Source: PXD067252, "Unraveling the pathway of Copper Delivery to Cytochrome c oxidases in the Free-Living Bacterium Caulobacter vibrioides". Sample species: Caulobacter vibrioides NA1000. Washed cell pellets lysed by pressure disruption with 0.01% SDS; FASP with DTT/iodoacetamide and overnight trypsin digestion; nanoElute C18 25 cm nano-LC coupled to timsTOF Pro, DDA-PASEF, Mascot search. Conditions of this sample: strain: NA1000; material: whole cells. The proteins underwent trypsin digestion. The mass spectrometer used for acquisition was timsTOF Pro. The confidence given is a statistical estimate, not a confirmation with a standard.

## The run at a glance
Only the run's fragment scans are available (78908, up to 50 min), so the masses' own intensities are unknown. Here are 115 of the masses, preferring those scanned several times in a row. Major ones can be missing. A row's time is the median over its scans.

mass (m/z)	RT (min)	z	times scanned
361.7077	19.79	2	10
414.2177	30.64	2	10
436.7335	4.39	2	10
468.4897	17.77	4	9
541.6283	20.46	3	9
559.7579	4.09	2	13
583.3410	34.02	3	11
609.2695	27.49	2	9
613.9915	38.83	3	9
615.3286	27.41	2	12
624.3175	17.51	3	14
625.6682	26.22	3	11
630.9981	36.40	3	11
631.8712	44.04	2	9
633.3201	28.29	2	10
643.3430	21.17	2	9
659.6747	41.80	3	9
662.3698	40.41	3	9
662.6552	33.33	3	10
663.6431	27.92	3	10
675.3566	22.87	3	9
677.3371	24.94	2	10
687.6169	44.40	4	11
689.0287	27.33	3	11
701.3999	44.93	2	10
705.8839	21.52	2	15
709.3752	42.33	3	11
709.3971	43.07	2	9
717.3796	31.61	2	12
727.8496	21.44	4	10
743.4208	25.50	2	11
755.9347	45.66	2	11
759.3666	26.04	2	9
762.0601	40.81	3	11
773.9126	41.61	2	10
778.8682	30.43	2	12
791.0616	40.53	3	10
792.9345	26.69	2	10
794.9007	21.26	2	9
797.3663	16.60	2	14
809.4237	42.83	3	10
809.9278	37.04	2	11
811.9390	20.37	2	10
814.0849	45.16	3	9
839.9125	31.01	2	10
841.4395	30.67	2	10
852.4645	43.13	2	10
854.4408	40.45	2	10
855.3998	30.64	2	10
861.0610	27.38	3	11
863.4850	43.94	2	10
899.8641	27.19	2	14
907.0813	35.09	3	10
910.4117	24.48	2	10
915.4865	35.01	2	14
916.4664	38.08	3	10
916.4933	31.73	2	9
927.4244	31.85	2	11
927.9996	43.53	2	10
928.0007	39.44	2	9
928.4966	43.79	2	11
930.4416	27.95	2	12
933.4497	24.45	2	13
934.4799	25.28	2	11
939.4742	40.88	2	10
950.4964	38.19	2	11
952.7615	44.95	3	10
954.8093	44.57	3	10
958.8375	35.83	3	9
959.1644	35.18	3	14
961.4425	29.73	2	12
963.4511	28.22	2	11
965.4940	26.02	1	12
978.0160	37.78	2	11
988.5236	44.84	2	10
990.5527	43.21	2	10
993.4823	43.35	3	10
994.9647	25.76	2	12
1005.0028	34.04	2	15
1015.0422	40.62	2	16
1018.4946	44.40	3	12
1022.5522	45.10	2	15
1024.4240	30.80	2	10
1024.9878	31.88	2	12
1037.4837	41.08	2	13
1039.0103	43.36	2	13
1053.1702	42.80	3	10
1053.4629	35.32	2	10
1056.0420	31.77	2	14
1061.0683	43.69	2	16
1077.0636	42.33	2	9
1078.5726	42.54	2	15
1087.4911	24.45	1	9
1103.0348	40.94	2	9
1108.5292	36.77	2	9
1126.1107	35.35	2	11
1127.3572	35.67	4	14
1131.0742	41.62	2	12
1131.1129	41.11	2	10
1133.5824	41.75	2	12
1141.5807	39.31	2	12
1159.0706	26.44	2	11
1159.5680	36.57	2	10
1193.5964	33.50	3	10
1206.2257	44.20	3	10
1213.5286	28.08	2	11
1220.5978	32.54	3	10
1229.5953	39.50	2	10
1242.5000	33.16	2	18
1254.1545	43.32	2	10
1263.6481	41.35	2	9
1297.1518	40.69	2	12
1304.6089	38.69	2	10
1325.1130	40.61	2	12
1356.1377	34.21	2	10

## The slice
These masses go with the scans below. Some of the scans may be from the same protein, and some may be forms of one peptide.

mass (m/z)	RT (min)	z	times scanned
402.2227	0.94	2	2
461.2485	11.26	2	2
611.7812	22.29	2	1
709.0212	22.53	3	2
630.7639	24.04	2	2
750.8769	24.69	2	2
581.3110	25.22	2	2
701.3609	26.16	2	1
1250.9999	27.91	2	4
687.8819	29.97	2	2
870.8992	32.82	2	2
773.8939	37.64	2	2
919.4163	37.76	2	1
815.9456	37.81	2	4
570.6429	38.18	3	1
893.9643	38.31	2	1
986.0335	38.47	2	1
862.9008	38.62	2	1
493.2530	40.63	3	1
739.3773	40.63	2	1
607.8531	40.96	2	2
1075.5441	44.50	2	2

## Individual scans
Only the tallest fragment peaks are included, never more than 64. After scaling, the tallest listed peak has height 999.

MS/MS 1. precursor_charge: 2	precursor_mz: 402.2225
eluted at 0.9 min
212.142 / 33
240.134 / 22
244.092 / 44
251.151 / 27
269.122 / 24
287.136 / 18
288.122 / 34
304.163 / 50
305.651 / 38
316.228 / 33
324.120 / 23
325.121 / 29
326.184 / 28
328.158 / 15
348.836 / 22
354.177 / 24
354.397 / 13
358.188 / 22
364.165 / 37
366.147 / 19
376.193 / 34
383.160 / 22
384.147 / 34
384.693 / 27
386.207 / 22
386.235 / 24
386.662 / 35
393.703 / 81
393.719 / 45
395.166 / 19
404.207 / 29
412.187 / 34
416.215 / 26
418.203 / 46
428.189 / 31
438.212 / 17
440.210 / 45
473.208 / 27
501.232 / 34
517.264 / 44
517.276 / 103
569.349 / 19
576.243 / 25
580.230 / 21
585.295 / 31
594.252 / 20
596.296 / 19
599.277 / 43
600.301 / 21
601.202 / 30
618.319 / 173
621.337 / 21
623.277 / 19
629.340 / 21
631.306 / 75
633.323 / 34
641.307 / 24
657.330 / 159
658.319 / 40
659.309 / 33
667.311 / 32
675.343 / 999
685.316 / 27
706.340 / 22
Likeliest peptide: KGTVNER (confidence 99%)
Identified fragments: internal NE (244.092) | y2-NH3 (287.136) | y2 (304.163) | b4 (386.235) | p-NH3++ (393.703) | y3 (418.203) | y4 (517.276) | y5-H2O (600.301) | y5 (618.319) | y6-H2O (657.330) | y6-NH3 (658.319) | y6 (675.343)

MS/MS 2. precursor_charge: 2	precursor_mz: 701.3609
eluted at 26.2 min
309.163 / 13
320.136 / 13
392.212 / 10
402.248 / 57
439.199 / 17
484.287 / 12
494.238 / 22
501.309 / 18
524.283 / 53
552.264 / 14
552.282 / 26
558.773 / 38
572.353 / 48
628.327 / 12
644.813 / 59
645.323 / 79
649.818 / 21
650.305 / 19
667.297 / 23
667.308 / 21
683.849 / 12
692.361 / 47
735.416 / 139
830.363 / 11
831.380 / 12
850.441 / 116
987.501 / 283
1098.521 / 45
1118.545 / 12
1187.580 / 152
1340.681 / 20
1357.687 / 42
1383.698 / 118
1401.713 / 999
Likeliest peptide: LTAEHDYAVNLR (confidence 99%)
Identified fragments: y3 (402.248) | y4-NH3 (484.287) | y4 (501.309) | a5 (524.283) | b5 (552.282) | y9++ (558.773) | y5 (572.353) | y11++ (644.813) | b6 (667.308) | p-H2O++ (692.361) | y6 (735.416) | b7 (830.363) | y7 (850.441) | y8 (987.501) | y9-H2O (1098.521) | y10 (1187.580) | p (1401.713)

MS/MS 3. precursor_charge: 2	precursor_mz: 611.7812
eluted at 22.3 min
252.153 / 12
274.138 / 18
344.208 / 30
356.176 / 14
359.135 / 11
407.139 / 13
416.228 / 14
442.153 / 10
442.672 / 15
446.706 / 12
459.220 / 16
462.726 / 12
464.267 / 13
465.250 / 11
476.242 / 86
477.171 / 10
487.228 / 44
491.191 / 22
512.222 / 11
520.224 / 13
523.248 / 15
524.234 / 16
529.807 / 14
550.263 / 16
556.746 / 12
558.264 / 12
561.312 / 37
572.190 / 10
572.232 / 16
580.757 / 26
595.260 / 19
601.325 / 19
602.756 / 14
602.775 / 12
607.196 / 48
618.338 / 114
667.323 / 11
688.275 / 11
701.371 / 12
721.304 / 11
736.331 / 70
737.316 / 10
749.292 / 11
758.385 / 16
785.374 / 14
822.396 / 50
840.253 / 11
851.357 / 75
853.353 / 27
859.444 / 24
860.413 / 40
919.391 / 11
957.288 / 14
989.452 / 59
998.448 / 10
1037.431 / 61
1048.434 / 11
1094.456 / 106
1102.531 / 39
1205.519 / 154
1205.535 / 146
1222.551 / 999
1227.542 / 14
Likeliest peptide: KGWDMETAER (confidence 99%)
Identified fragments: a3 (344.208) | y4-NH3 (459.220) | y4 (476.242) | b4 (487.228) | p-H2O++ (602.775) | y6 (736.331) | y7 (851.357) | b8 (919.391) | y8 (1037.431) | b9 (1048.434) | y9 (1094.456) | p (1222.551)

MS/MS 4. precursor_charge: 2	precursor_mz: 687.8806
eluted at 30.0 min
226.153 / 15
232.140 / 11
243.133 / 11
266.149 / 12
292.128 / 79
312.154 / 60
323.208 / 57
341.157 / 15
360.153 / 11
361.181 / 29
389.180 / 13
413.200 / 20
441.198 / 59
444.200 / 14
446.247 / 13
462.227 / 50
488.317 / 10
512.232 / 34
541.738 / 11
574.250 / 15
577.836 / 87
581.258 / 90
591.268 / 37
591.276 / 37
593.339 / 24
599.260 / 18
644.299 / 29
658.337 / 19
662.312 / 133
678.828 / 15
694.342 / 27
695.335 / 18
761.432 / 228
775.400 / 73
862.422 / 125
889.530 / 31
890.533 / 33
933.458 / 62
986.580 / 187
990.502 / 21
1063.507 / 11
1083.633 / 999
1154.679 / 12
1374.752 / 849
Likeliest peptide: GYAPPKPAFIGTR (confidence 99%)
Identified fragments: internal APP (266.149) | b3 (292.128) | internal PPK (323.208) | b4 (389.180) | y11++ (577.836) | y5 (593.339) | b7-NH3 (694.342) | y7 (761.432) | y8 (889.530) | y8 isotope (890.533) | y9 (986.580) | y10 (1083.633) | y11 (1154.679) | p (1374.752)

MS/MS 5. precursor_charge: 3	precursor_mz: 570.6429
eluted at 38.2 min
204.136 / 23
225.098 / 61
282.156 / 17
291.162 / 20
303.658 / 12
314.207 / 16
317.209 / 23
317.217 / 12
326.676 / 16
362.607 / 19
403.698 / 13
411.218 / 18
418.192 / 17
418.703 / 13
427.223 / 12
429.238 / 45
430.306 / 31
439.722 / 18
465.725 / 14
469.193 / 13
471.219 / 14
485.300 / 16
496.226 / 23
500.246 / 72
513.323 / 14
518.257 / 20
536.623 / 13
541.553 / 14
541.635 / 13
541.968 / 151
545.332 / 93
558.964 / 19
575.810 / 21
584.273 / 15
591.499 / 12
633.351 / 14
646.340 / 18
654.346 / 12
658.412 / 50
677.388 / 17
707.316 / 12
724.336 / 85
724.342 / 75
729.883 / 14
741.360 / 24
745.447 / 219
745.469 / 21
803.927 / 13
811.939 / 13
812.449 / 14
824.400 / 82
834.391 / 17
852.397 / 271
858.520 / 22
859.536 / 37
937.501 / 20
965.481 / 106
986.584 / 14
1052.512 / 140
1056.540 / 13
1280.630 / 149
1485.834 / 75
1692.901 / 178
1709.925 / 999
Likeliest peptide: SHDRLDQLSIDLLGK (confidence 99%)
Identified fragments: y2 (204.136) | b2 (225.098) | internal LSI (314.207) | y3 (317.217) | b7-NH3++ (418.192) | y4 (430.306) | b4 (496.226) | internal DRLD (500.246) | y14+++ (541.635) | y5 (545.332) | y6 (658.412) | y12-NH3++ (677.388) | b6-NH3 (707.316) | b6 (724.336) | y7 (745.447) | y14++ (811.939) | a7 (824.400) | b7-H2O (834.391) | b7 (852.397) | y8 (858.520) | b8 (965.481) | y9 (986.584) | b9 (1052.512) | b11 (1280.630) | y13 (1485.834) | p (1709.925)

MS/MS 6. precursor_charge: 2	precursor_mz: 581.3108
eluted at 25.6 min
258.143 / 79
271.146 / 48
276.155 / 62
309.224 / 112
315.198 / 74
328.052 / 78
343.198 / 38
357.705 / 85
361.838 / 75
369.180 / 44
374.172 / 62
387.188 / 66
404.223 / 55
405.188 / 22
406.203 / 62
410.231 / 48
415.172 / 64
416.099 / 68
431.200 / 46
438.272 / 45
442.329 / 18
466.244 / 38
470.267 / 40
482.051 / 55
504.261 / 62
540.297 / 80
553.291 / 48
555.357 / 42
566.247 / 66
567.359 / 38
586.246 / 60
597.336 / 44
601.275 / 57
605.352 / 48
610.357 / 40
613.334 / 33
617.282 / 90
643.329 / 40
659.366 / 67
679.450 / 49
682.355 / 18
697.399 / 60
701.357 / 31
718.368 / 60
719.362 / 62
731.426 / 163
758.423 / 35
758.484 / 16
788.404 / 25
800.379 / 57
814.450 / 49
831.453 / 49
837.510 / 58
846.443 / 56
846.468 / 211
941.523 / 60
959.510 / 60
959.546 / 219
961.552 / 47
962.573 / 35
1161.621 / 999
Likeliest peptide: AMLDKVVEEK (confidence 99%)
Identified fragments: y2-H2O (258.143) | b5-H2O++ (271.146) | y2 (276.155) | internal DKV (343.198) | y6-NH3++ (357.705) | y3-H2O (387.188) | b4 (431.200) | y4 (504.261) | y6 (731.426) | y7 (846.468) | y8-H2O (941.523) | y8 (959.546) | p (1161.621)

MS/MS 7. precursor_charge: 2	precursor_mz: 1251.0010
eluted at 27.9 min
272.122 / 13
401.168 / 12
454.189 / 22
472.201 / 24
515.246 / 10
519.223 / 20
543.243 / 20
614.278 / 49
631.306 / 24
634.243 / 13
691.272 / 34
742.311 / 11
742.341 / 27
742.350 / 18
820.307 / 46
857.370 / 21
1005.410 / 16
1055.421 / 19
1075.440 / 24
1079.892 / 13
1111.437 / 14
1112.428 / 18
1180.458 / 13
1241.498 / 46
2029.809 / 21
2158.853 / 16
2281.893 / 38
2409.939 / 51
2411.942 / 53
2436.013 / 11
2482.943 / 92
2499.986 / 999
Likeliest peptide: unassigned
A peptide near this m/z would explain some peaks: AAEAEAAQDM[+15.9949]AEGGAGSFEGDHYEA [z=2] - b3 (272.122) | b5 (472.201) | y4 (519.223) | b6 (543.243) | b7 (614.278) | y5 (634.243) | y6 (691.272) | b8 (742.341) | y7 (820.307) | b9 (857.370) | b11 (1075.440) | y10 (1111.437) | b23 (2281.893)

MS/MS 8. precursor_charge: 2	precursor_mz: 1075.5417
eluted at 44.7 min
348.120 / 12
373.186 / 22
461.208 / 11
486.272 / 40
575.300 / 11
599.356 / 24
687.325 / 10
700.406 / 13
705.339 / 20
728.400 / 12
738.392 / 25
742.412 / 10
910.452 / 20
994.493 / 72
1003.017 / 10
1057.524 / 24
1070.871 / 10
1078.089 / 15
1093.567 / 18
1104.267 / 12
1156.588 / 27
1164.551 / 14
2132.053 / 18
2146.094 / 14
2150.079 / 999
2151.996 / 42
Likeliest peptide: FPQILEDDVVGQAATDLYR (confidence 90%)
Identified fragments: b3 (373.186) | b4 (486.272) | b5 (599.356) | a6 (700.406) | b6 (728.400) | y6 (738.392) | y9 (994.493) | b9 (1057.524) | y10 (1093.567) | b10 (1156.588) | p (2150.079)

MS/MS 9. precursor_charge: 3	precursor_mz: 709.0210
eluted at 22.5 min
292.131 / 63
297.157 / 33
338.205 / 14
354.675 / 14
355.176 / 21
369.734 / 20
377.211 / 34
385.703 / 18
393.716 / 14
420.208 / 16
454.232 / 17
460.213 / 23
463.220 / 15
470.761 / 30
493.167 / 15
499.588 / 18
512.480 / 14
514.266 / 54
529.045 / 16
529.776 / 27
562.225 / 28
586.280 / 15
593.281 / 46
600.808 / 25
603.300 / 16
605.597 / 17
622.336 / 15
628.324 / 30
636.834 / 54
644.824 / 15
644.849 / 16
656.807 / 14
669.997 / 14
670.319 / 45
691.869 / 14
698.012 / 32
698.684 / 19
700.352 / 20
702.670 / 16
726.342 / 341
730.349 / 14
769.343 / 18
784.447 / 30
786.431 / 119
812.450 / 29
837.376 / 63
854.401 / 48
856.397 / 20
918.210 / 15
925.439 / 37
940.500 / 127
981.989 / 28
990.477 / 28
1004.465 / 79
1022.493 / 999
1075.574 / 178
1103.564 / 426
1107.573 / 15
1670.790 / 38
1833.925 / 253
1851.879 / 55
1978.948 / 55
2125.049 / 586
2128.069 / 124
Likeliest peptide: YQGIRPAPGYPAQPDHTEK (confidence 99%)
Identified fragments: b2 (292.131) | internal PAQ (297.157) | y6-H2O++ (354.675) | b7++ (393.716) | y8++ (463.220) | b9++ (470.761) | y4 (514.266) | y10++ (593.281) | b11++ (600.808) | y12++ (670.319) | b13++ (700.352) | y6 (726.342) | b7 (786.431) | y7-NH3 (837.376) | y7 (854.401) | y8 (925.439) | b9 (940.500) | y9-H2O (1004.465) | y9 (1022.493) | a10 (1075.574) | b10 (1103.564) | y17 (1833.925) | b18 (1978.948) | p (2125.049)

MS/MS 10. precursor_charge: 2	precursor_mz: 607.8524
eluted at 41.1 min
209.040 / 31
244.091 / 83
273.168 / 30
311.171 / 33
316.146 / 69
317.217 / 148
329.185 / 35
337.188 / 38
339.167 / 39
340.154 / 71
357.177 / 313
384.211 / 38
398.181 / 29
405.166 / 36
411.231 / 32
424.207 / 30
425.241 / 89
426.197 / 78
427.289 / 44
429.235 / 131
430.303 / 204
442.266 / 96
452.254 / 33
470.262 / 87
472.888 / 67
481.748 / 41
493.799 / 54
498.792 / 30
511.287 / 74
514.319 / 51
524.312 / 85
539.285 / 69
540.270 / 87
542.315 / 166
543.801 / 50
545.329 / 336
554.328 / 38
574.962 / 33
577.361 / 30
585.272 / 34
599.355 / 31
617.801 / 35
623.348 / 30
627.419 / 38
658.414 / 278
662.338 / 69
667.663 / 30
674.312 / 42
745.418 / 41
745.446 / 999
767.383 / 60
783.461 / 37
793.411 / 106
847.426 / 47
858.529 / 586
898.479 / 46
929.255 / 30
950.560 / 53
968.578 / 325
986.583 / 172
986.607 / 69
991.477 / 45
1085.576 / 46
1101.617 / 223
Compared with scan 5, this peptide measures about 495.22 Da lighter. The peaks in common include that scan's y3, y4, y5, y6, y7, y8 and y9. Moved by the same mass: that scan's b7 to 357.177 (b3 here), b8 to 470.262 (b4 here).
Likeliest peptide: LDQLSIDLLGK (confidence 99%)
Identified fragments: internal DQ (244.091) | y5++ (273.168) | y3 (317.217) | a3 (329.185) | b3-H2O (339.167) | b3-NH3 (340.154) | b3 (357.177) | internal LSID (429.235) | y4 (430.303) | a4 (442.266) | b4-H2O (452.254) | b4 (470.262) | y9++ (493.799) | b5-H2O (539.285) | b5-NH3 (540.270) | y5 (545.329) | y6 (658.414) | y7 (745.446) | y8 (858.529) | y9-H2O (968.578) | y9 (986.583) | y10 (1101.617)

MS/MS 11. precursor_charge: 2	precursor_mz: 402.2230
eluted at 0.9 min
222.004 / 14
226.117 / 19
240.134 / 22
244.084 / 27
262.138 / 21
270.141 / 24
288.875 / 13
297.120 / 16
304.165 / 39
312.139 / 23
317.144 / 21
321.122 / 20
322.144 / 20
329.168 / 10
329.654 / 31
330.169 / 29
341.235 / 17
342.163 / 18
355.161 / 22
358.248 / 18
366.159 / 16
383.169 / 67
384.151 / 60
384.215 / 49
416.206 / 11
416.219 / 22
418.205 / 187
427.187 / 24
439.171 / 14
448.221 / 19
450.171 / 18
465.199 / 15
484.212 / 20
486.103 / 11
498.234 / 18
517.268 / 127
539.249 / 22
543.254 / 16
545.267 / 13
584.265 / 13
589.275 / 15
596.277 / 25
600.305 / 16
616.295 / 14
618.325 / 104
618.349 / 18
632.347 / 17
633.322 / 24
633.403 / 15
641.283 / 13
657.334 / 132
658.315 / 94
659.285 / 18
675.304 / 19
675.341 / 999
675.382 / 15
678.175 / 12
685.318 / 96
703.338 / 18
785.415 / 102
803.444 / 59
Same precursor as scan 1 and at about the same time. Recurring here: that scan's y2, y3, y4, y5 and y6.
Likeliest peptide: KGTVNER (confidence 99%)
Identified fragments: b3-NH3 (270.141) | y2 (304.165) | y6-H2O++ (329.168) | y3 (418.205) | y4 (517.268) | y5-H2O (600.305) | y5 (618.325) | y6-H2O (657.334) | y6-NH3 (658.315) | y6 (675.341) | p (803.444)

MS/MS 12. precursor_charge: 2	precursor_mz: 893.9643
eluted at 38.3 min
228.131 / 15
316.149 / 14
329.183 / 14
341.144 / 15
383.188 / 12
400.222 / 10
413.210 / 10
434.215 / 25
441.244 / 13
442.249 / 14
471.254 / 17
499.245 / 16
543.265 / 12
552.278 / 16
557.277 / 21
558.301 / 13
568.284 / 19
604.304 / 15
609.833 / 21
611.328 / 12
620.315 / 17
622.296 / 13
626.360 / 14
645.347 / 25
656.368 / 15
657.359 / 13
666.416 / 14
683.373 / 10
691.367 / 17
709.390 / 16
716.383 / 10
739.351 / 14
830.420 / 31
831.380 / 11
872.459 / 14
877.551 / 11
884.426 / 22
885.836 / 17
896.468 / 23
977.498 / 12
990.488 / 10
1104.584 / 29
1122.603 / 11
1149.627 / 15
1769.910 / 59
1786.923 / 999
Likeliest peptide: EGGLAAAINALDAHGGPPR (confidence 60%)
Identified fragments: a6 (471.254) | b6 (499.245) | b7-H2O (552.278) | y6 (620.315) | b8 (683.373) | y7 (691.367) | p (1786.923)

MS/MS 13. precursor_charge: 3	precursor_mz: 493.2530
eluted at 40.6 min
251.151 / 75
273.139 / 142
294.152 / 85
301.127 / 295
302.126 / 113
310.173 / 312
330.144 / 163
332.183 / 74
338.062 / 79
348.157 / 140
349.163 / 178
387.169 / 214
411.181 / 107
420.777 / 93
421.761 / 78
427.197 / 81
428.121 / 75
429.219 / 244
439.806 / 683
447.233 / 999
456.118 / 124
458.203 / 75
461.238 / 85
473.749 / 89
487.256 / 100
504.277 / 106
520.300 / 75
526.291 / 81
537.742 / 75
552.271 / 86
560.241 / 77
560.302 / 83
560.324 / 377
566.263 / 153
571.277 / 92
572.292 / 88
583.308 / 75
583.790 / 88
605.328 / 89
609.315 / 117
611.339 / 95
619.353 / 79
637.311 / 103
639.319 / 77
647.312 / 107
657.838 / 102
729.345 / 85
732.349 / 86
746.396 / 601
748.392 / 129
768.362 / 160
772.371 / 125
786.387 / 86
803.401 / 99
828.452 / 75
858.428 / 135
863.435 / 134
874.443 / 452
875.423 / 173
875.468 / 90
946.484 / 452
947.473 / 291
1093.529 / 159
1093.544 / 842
Likeliest peptide: LAEAFAEWLHYK (confidence 99%)
Identified fragments: y2 (310.173) | internal EAF-H2O (330.144) | internal EAF (348.157) | y6-H2O++ (429.219) | y3 (447.233) | y7++ (473.749) | p-H2O+++ (487.256) | y4 (560.324) | y10++ (647.312) | b7 (732.349) | y5 (746.396) | y6-NH3 (858.428) | y7 (946.484) | y8 (1093.544)

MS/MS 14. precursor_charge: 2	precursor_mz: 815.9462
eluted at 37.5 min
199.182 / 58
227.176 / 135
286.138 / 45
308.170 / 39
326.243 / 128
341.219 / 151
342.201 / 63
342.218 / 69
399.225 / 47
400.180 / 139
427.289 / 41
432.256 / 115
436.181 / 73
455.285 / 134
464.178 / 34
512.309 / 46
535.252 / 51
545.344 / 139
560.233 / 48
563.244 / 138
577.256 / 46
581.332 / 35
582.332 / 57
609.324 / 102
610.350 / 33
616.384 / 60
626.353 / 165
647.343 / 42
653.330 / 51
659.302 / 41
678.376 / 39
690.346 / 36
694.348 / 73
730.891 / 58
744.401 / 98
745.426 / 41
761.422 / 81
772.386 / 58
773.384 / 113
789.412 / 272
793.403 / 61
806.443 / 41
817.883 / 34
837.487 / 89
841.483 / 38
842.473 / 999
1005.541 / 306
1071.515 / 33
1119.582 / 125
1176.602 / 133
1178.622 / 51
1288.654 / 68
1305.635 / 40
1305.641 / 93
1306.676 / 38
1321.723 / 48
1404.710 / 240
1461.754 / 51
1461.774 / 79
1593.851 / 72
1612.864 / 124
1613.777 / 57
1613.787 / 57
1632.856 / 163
Likeliest peptide: LIVEGNYPEALSVAR (confidence 99%)
Identified fragments: a2 (199.182) | b2 (227.176) | internal VEG (286.138) | b3 (326.243) | internal IVE (342.201) | internal IVEG (399.225) | internal VEGN (400.180) | a4 (427.289) | y4 (432.256) | b4 (455.285) | internal EGNY (464.178) | b5 (512.309) | y5 (545.344) | b6-NH3 (609.324) | y6 (616.384) | b6 (626.353) | y12++ (653.330) | y13-NH3++ (694.348) | y7 (745.426) | a7 (761.422) | b7-NH3 (772.386) | b7 (789.412) | y8 (842.473) | y9 (1005.541) | y10 (1119.582) | y11 (1176.602) | y12 (1305.641) | y13 (1404.710)

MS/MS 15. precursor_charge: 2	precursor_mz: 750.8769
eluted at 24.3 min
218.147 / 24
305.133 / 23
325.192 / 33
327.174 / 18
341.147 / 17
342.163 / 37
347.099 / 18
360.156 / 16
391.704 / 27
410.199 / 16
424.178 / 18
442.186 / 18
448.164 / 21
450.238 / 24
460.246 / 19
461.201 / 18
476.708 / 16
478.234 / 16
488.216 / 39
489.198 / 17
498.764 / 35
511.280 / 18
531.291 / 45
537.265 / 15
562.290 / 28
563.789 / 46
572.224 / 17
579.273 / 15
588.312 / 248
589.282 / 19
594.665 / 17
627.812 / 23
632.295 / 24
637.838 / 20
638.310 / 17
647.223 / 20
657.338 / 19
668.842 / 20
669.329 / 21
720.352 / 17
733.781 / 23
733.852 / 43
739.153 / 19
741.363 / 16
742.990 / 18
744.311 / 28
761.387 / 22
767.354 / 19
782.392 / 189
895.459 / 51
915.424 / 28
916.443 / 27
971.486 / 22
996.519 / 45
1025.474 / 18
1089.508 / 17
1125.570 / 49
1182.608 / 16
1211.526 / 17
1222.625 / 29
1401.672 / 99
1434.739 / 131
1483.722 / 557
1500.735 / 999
Likeliest peptide: unassigned

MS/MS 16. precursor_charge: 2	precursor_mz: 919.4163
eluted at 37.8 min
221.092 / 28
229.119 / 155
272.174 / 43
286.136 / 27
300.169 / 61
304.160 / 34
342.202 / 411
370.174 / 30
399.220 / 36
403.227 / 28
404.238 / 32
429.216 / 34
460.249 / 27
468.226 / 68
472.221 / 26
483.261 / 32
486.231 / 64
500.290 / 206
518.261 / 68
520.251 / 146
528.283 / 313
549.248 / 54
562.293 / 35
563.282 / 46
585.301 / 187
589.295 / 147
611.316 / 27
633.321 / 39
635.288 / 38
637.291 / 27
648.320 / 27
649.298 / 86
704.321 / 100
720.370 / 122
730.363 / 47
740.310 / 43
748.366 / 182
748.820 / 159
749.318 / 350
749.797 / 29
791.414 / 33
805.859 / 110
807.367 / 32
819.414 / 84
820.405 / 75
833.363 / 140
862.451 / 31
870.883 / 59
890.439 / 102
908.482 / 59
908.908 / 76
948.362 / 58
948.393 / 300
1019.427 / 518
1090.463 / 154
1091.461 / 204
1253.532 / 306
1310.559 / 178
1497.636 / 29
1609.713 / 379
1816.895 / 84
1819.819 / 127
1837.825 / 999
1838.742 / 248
Likeliest peptide: VELWGYAADEDADVER (confidence 99%)
Identified fragments: internal GY (221.092) | b2 (229.119) | internal LW-CO (272.174) | internal LW (300.169) | y2 (304.160) | b3 (342.202) | y3 (403.227) | internal ELW (429.216) | internal ELWG (486.231) | a4 (500.290) | y4 (518.261) | b4 (528.283) | b5 (585.301) | y5 (589.295) | y6 (704.321) | a6 (720.370) | b6-H2O (730.363) | y13-NH3++ (740.310) | b6 (748.366) | y13++ (748.820) | a7 (791.414) | b7 (819.414) | y7 (833.363) | a8 (862.451) | b8 (890.439) | y8 (948.393) | y9 (1019.427) | y10 (1090.463) | y10 isotope (1091.461) | y11 (1253.532) | y12 (1310.559) | y14 (1609.713) | p (1837.825)

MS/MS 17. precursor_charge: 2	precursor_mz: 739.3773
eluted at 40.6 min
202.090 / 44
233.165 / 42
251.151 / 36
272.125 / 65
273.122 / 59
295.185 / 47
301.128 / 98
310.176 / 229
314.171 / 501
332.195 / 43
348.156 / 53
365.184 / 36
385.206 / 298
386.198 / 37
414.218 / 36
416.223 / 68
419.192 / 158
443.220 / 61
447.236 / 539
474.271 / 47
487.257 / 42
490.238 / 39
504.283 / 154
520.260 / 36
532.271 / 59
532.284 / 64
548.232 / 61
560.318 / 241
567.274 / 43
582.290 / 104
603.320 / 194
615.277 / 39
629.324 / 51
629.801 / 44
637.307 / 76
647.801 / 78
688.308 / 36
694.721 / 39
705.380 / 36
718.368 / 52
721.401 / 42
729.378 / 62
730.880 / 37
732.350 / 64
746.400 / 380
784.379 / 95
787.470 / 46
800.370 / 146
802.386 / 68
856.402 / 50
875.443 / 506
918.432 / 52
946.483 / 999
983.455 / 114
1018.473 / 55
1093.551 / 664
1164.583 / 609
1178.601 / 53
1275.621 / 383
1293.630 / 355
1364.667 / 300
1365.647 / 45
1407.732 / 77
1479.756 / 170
Same neutral mass as scan 13, in a different charge state and at about the same time. The peaks in common include that scan's b7, y2, y3, y4, y5, y7 and y8.
Likeliest peptide: LAEAFAEWLHYK (confidence 99%)
Identified fragments: internal LH (251.151) | internal AEA (272.125) | internal HY (301.128) | y2 (310.176) | b3 (314.171) | internal EAF (348.156) | b4 (385.206) | internal AEAF (419.192) | y3 (447.236) | a5 (504.283) | b5 (532.271) | y4 (560.318) | b6 (603.320) | y5-NH3 (729.378) | b7 (732.350) | y5 (746.400) | y6 (875.443) | b8 (918.432) | y7 (946.483) | y8 (1093.551) | y9 (1164.583) | y10-H2O (1275.621) | y10 (1293.630) | y11 (1364.667)

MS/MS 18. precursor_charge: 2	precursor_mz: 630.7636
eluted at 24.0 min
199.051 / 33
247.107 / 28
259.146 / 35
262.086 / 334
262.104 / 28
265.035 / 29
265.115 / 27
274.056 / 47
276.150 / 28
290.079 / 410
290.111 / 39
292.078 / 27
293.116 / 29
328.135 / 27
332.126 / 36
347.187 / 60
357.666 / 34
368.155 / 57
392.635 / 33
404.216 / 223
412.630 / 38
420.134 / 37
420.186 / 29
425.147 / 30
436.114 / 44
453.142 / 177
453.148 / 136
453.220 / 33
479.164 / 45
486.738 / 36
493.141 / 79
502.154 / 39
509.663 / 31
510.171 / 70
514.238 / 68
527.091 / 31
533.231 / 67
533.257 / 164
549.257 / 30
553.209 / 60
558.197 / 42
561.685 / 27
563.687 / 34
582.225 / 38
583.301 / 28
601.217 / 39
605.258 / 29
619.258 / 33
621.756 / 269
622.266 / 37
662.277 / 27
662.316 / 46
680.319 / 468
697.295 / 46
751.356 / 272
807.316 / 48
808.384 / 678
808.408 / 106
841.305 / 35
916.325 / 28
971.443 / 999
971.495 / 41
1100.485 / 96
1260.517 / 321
Likeliest peptide: C[+57.0215]EYGAFEGAEK (confidence 99%)
Identified fragments: a2 (262.086) | y2 (276.150) | b2 (290.079) | y3 (347.187) | y4 (404.216) | a3 (425.147) | b3 (453.142) | b4 (510.171) | y5 (533.257) | p-H2O++ (621.756) | y6-H2O (662.316) | y6 (680.319) | y7 (751.356) | y8 (808.384) | y9 (971.443) | y10 (1100.485) | p (1260.517)

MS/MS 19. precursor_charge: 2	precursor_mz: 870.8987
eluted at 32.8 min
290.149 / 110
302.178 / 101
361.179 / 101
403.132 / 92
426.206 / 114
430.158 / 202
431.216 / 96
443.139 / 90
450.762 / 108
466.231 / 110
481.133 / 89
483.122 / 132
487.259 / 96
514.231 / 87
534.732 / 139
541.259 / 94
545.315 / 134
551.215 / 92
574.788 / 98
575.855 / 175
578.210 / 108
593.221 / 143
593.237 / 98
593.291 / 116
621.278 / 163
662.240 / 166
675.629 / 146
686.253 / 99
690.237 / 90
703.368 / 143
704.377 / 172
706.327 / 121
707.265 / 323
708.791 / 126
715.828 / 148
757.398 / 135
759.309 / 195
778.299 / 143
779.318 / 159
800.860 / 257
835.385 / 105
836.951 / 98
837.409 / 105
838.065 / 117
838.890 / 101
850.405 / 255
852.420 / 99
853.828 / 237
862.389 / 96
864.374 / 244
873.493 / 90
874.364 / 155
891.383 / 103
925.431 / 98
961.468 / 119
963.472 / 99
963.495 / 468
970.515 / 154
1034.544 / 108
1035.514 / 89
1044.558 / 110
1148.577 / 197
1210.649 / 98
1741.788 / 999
Likeliest peptide: AAGDDYNAIM[+15.9949]ASALADR (confidence 99%)
Identified fragments: y2 (290.149) | y3 (361.179) | b5 (430.158) | y11++ (574.788) | b6 (593.221) | b7-NH3 (690.237) | y7 (703.368) | b7 (707.265) | b8 (778.299) | y16++ (835.385) | y8 (850.405) | p-NH3++ (862.389) | b9-NH3 (874.364) | b9 (891.383) | y9 (963.495) | y10 (1034.544) | y11 (1148.577)

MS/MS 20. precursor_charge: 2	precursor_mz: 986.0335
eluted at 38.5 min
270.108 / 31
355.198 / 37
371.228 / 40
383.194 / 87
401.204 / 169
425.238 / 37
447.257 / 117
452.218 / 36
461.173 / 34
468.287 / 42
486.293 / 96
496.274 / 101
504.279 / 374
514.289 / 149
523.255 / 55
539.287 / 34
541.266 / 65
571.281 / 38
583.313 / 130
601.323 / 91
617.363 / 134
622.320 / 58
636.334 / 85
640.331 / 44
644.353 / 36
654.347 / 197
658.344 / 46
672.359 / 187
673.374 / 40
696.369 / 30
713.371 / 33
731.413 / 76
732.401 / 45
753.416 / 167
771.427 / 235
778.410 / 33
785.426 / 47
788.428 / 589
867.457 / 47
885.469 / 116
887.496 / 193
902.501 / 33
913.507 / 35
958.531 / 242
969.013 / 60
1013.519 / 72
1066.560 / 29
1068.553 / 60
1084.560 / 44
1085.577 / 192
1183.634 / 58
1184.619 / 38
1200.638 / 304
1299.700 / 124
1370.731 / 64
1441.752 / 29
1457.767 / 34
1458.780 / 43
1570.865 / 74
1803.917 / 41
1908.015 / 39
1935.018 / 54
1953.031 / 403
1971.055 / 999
Likeliest peptide: LDATLSAVNQAVGNIGTQAK (confidence 99%)
Identified fragments: internal LSAV (371.228) | b4-H2O (383.194) | b4 (401.204) | y4 (447.257) | a5 (486.293) | b5-H2O (496.274) | y5 (504.279) | b5 (514.289) | b6-H2O (583.313) | b6 (601.323) | y6 (617.363) | b7-H2O (654.347) | b7 (672.359) | y7 (731.413) | b8-H2O (753.416) | b8 (771.427) | y8 (788.428) | b9-H2O (867.457) | b9 (885.469) | y9 (887.496) | y10 (958.531) | b10 (1013.519) | b11-H2O (1066.560) | b11 (1084.560) | b12 (1183.634) | y12 (1200.638) | y13 (1299.700) | y14 (1370.731) | y15 (1457.767) | y15 isotope (1458.780) | y16 (1570.865) | p (1971.055)

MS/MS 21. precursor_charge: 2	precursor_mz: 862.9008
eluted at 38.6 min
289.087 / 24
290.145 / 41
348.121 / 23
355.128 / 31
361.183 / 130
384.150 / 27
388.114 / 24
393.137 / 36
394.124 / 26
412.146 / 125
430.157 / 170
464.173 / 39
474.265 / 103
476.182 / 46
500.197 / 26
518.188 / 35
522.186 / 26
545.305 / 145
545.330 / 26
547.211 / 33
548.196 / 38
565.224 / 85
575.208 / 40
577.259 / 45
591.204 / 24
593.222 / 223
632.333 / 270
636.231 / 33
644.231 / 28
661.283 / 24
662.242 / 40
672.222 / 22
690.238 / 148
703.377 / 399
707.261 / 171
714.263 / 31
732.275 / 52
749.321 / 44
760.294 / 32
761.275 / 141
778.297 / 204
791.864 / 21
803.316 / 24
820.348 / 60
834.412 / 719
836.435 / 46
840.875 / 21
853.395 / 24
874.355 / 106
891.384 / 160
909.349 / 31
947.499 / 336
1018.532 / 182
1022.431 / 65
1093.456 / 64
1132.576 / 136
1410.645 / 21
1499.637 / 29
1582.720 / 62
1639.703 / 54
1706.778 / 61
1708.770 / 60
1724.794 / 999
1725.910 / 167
Compared with scan 19, the neutral mass is about 16.00 Da lighter. Shared peaks include scan 19's b5, b6, b7, b8, b9, y2, y3 and y7. Shifted by that mass: scan 19's y8 to 834.412, y9 to 947.499, y10 to 1018.532, y11 to 1132.576.
Likeliest peptide: AAGDDYNAIMASALADR (confidence 99%)
Identified fragments: y2 (290.145) | y3 (361.183) | internal DYN (393.137) | internal DDY (394.124) | b5-H2O (412.146) | b5 (430.157) | internal DYNA (464.173) | y4 (474.265) | y5 (545.305) | a6 (565.224) | b6-H2O (575.208) | b6 (593.222) | y6 (632.333) | b7-NH3 (690.238) | y7 (703.377) | b7 (707.261) | b8-H2O (760.294) | b8-NH3 (761.275) | b8 (778.297) | y15++ (791.864) | y8 (834.412) | b9-NH3 (874.355) | b9 (891.384) | y9 (947.499) | y10 (1018.532) | b10 (1022.431) | b11 (1093.456) | y11 (1132.576) | y13 (1410.645) | y15 (1582.720) | p (1724.794)

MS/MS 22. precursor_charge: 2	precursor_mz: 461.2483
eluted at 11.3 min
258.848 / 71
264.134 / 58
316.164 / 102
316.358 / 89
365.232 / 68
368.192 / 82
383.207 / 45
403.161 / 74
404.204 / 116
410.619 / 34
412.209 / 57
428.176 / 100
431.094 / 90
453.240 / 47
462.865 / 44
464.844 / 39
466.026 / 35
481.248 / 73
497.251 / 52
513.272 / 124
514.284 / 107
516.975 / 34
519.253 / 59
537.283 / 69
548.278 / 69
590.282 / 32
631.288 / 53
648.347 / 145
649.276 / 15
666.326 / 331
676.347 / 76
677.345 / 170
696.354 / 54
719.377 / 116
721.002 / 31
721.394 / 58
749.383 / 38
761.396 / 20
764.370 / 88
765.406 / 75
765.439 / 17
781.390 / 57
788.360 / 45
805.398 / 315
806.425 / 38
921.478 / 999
Likeliest peptide: VREQYAR (confidence 95%)
Identified fragments: b3-NH3 (368.192) | b4 (513.272) | y4 (537.283) | a5 (648.347) | y5 (666.326) | b5 (676.347) | y6-NH3 (805.398)

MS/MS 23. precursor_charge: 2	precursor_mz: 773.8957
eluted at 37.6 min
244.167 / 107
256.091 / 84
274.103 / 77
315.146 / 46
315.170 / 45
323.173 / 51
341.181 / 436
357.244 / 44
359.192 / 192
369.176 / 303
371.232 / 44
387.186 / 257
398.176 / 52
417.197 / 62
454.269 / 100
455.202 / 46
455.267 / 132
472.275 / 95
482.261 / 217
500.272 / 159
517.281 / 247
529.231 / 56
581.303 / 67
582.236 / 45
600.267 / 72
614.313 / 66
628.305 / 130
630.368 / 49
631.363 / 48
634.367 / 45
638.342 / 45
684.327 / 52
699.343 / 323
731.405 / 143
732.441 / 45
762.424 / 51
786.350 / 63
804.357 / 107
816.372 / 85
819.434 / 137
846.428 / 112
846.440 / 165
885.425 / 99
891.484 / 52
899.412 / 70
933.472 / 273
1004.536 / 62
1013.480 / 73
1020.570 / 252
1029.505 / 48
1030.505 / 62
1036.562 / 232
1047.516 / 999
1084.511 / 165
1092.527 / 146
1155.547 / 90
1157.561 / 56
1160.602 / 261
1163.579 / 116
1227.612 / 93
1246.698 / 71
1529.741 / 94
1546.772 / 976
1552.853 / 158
Likeliest peptide: EGSLINSDTLC[+57.0215]IPK (confidence 99%)
Identified fragments: y2 (244.167) | b3-H2O (256.091) | b3 (274.103) | y3 (357.244) | a4 (359.192) | b4-H2O (369.176) | internal GSLI (371.232) | b4 (387.186) | internal SDTL (417.197) | a5 (472.275) | b5-H2O (482.261) | b5 (500.272) | y4 (517.281) | b6 (614.313) | y5 (630.368) | b7-NH3 (684.327) | y6 (731.405) | b8 (816.372) | y7 (846.440) | b9-H2O (899.412) | y8 (933.472) | b10-NH3 (1013.480) | y9-H2O (1029.505) | b10 (1030.505) | y9 (1047.516) | y10 (1160.602) | p (1546.772)

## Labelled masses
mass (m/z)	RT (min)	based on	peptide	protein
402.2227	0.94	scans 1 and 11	KGTVNER	Methionine synthase (A0A0H3CA50)
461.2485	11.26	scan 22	VREQYAR	Methionine synthase (A0A0H3CA50)
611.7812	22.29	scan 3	KGWDMETAER	Methionine synthase (A0A0H3CA50)
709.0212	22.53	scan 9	YQGIRPAPGYPAQPDHTEK	Methionine synthase (A0A0H3CA50)
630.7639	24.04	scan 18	C[+57.0215]EYGAFEGAEK	Putrescine-binding periplasmic protein (A0A0H3CBV6)
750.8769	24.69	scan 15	not assigned	-
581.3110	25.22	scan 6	AMLDKVVEEK	Methionine synthase (A0A0H3CA50)
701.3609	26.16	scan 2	LTAEHDYAVNLR	Conserved hypothetical membrane protein (A0A0H3CBA6)
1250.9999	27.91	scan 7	not assigned	-
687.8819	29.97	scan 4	GYAPPKPAFIGTR	Methionine synthase (A0A0H3CA50)
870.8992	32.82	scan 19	AAGDDYNAIM[+15.9949]ASALADR	Methionine synthase (A0A0H3CA50)
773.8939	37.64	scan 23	EGSLINSDTLC[+57.0215]IPK	Putrescine-binding periplasmic protein (A0A0H3CBV6)
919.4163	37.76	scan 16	VELWGYAADEDADVER	Methionine synthase (A0A0H3CA50)
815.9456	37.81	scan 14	LIVEGNYPEALSVAR	Methionine synthase (A0A0H3CA50)
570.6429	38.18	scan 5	SHDRLDQLSIDLLGK	Conserved hypothetical membrane protein (A0A0H3CBA6)
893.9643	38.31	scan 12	EGGLAAAINALDAHGGPPR (uncertain)	Phospholipase D (A0A0H3C739), if the peptide is right
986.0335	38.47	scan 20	LDATLSAVNQAVGNIGTQAK	fljJ
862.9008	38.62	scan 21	AAGDDYNAIMASALADR	Methionine synthase (A0A0H3CA50)
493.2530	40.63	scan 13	LAEAFAEWLHYK	Methionine synthase (A0A0H3CA50)
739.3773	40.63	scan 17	LAEAFAEWLHYK	Methionine synthase (A0A0H3CA50)
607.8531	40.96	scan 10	LDQLSIDLLGK	Conserved hypothetical membrane protein (A0A0H3CBA6)
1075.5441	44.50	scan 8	FPQILEDDVVGQAATDLYR	Methionine synthase (A0A0H3CA50)

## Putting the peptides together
- Scans 1, 3, 4, 6, 8, 9, 11, 13, 14, 16, 17, 19, 21 and 22: 11 peptides of Methionine synthase (CCNA_02221, A0A0H3CA50). These scans cover residues 27-41, 312-318, 549-555, 579-591, 619-637, 641-650, 742-770, 773-788, 794-812 and 871-880 of its 899 residues.
- Scans 2, 5 and 10: 3 peptides of Conserved hypothetical membrane protein (CCNA_03059, A0A0H3CBA6). These scans cover residues 2-16 and 127-138 of its 185 residues.
- Scans 18 and 23: 2 peptides of Putrescine-binding periplasmic protein (CCNA_03239, A0A0H3CBV6). These scans cover residues 270-283 and 344-354 of its 368 residues.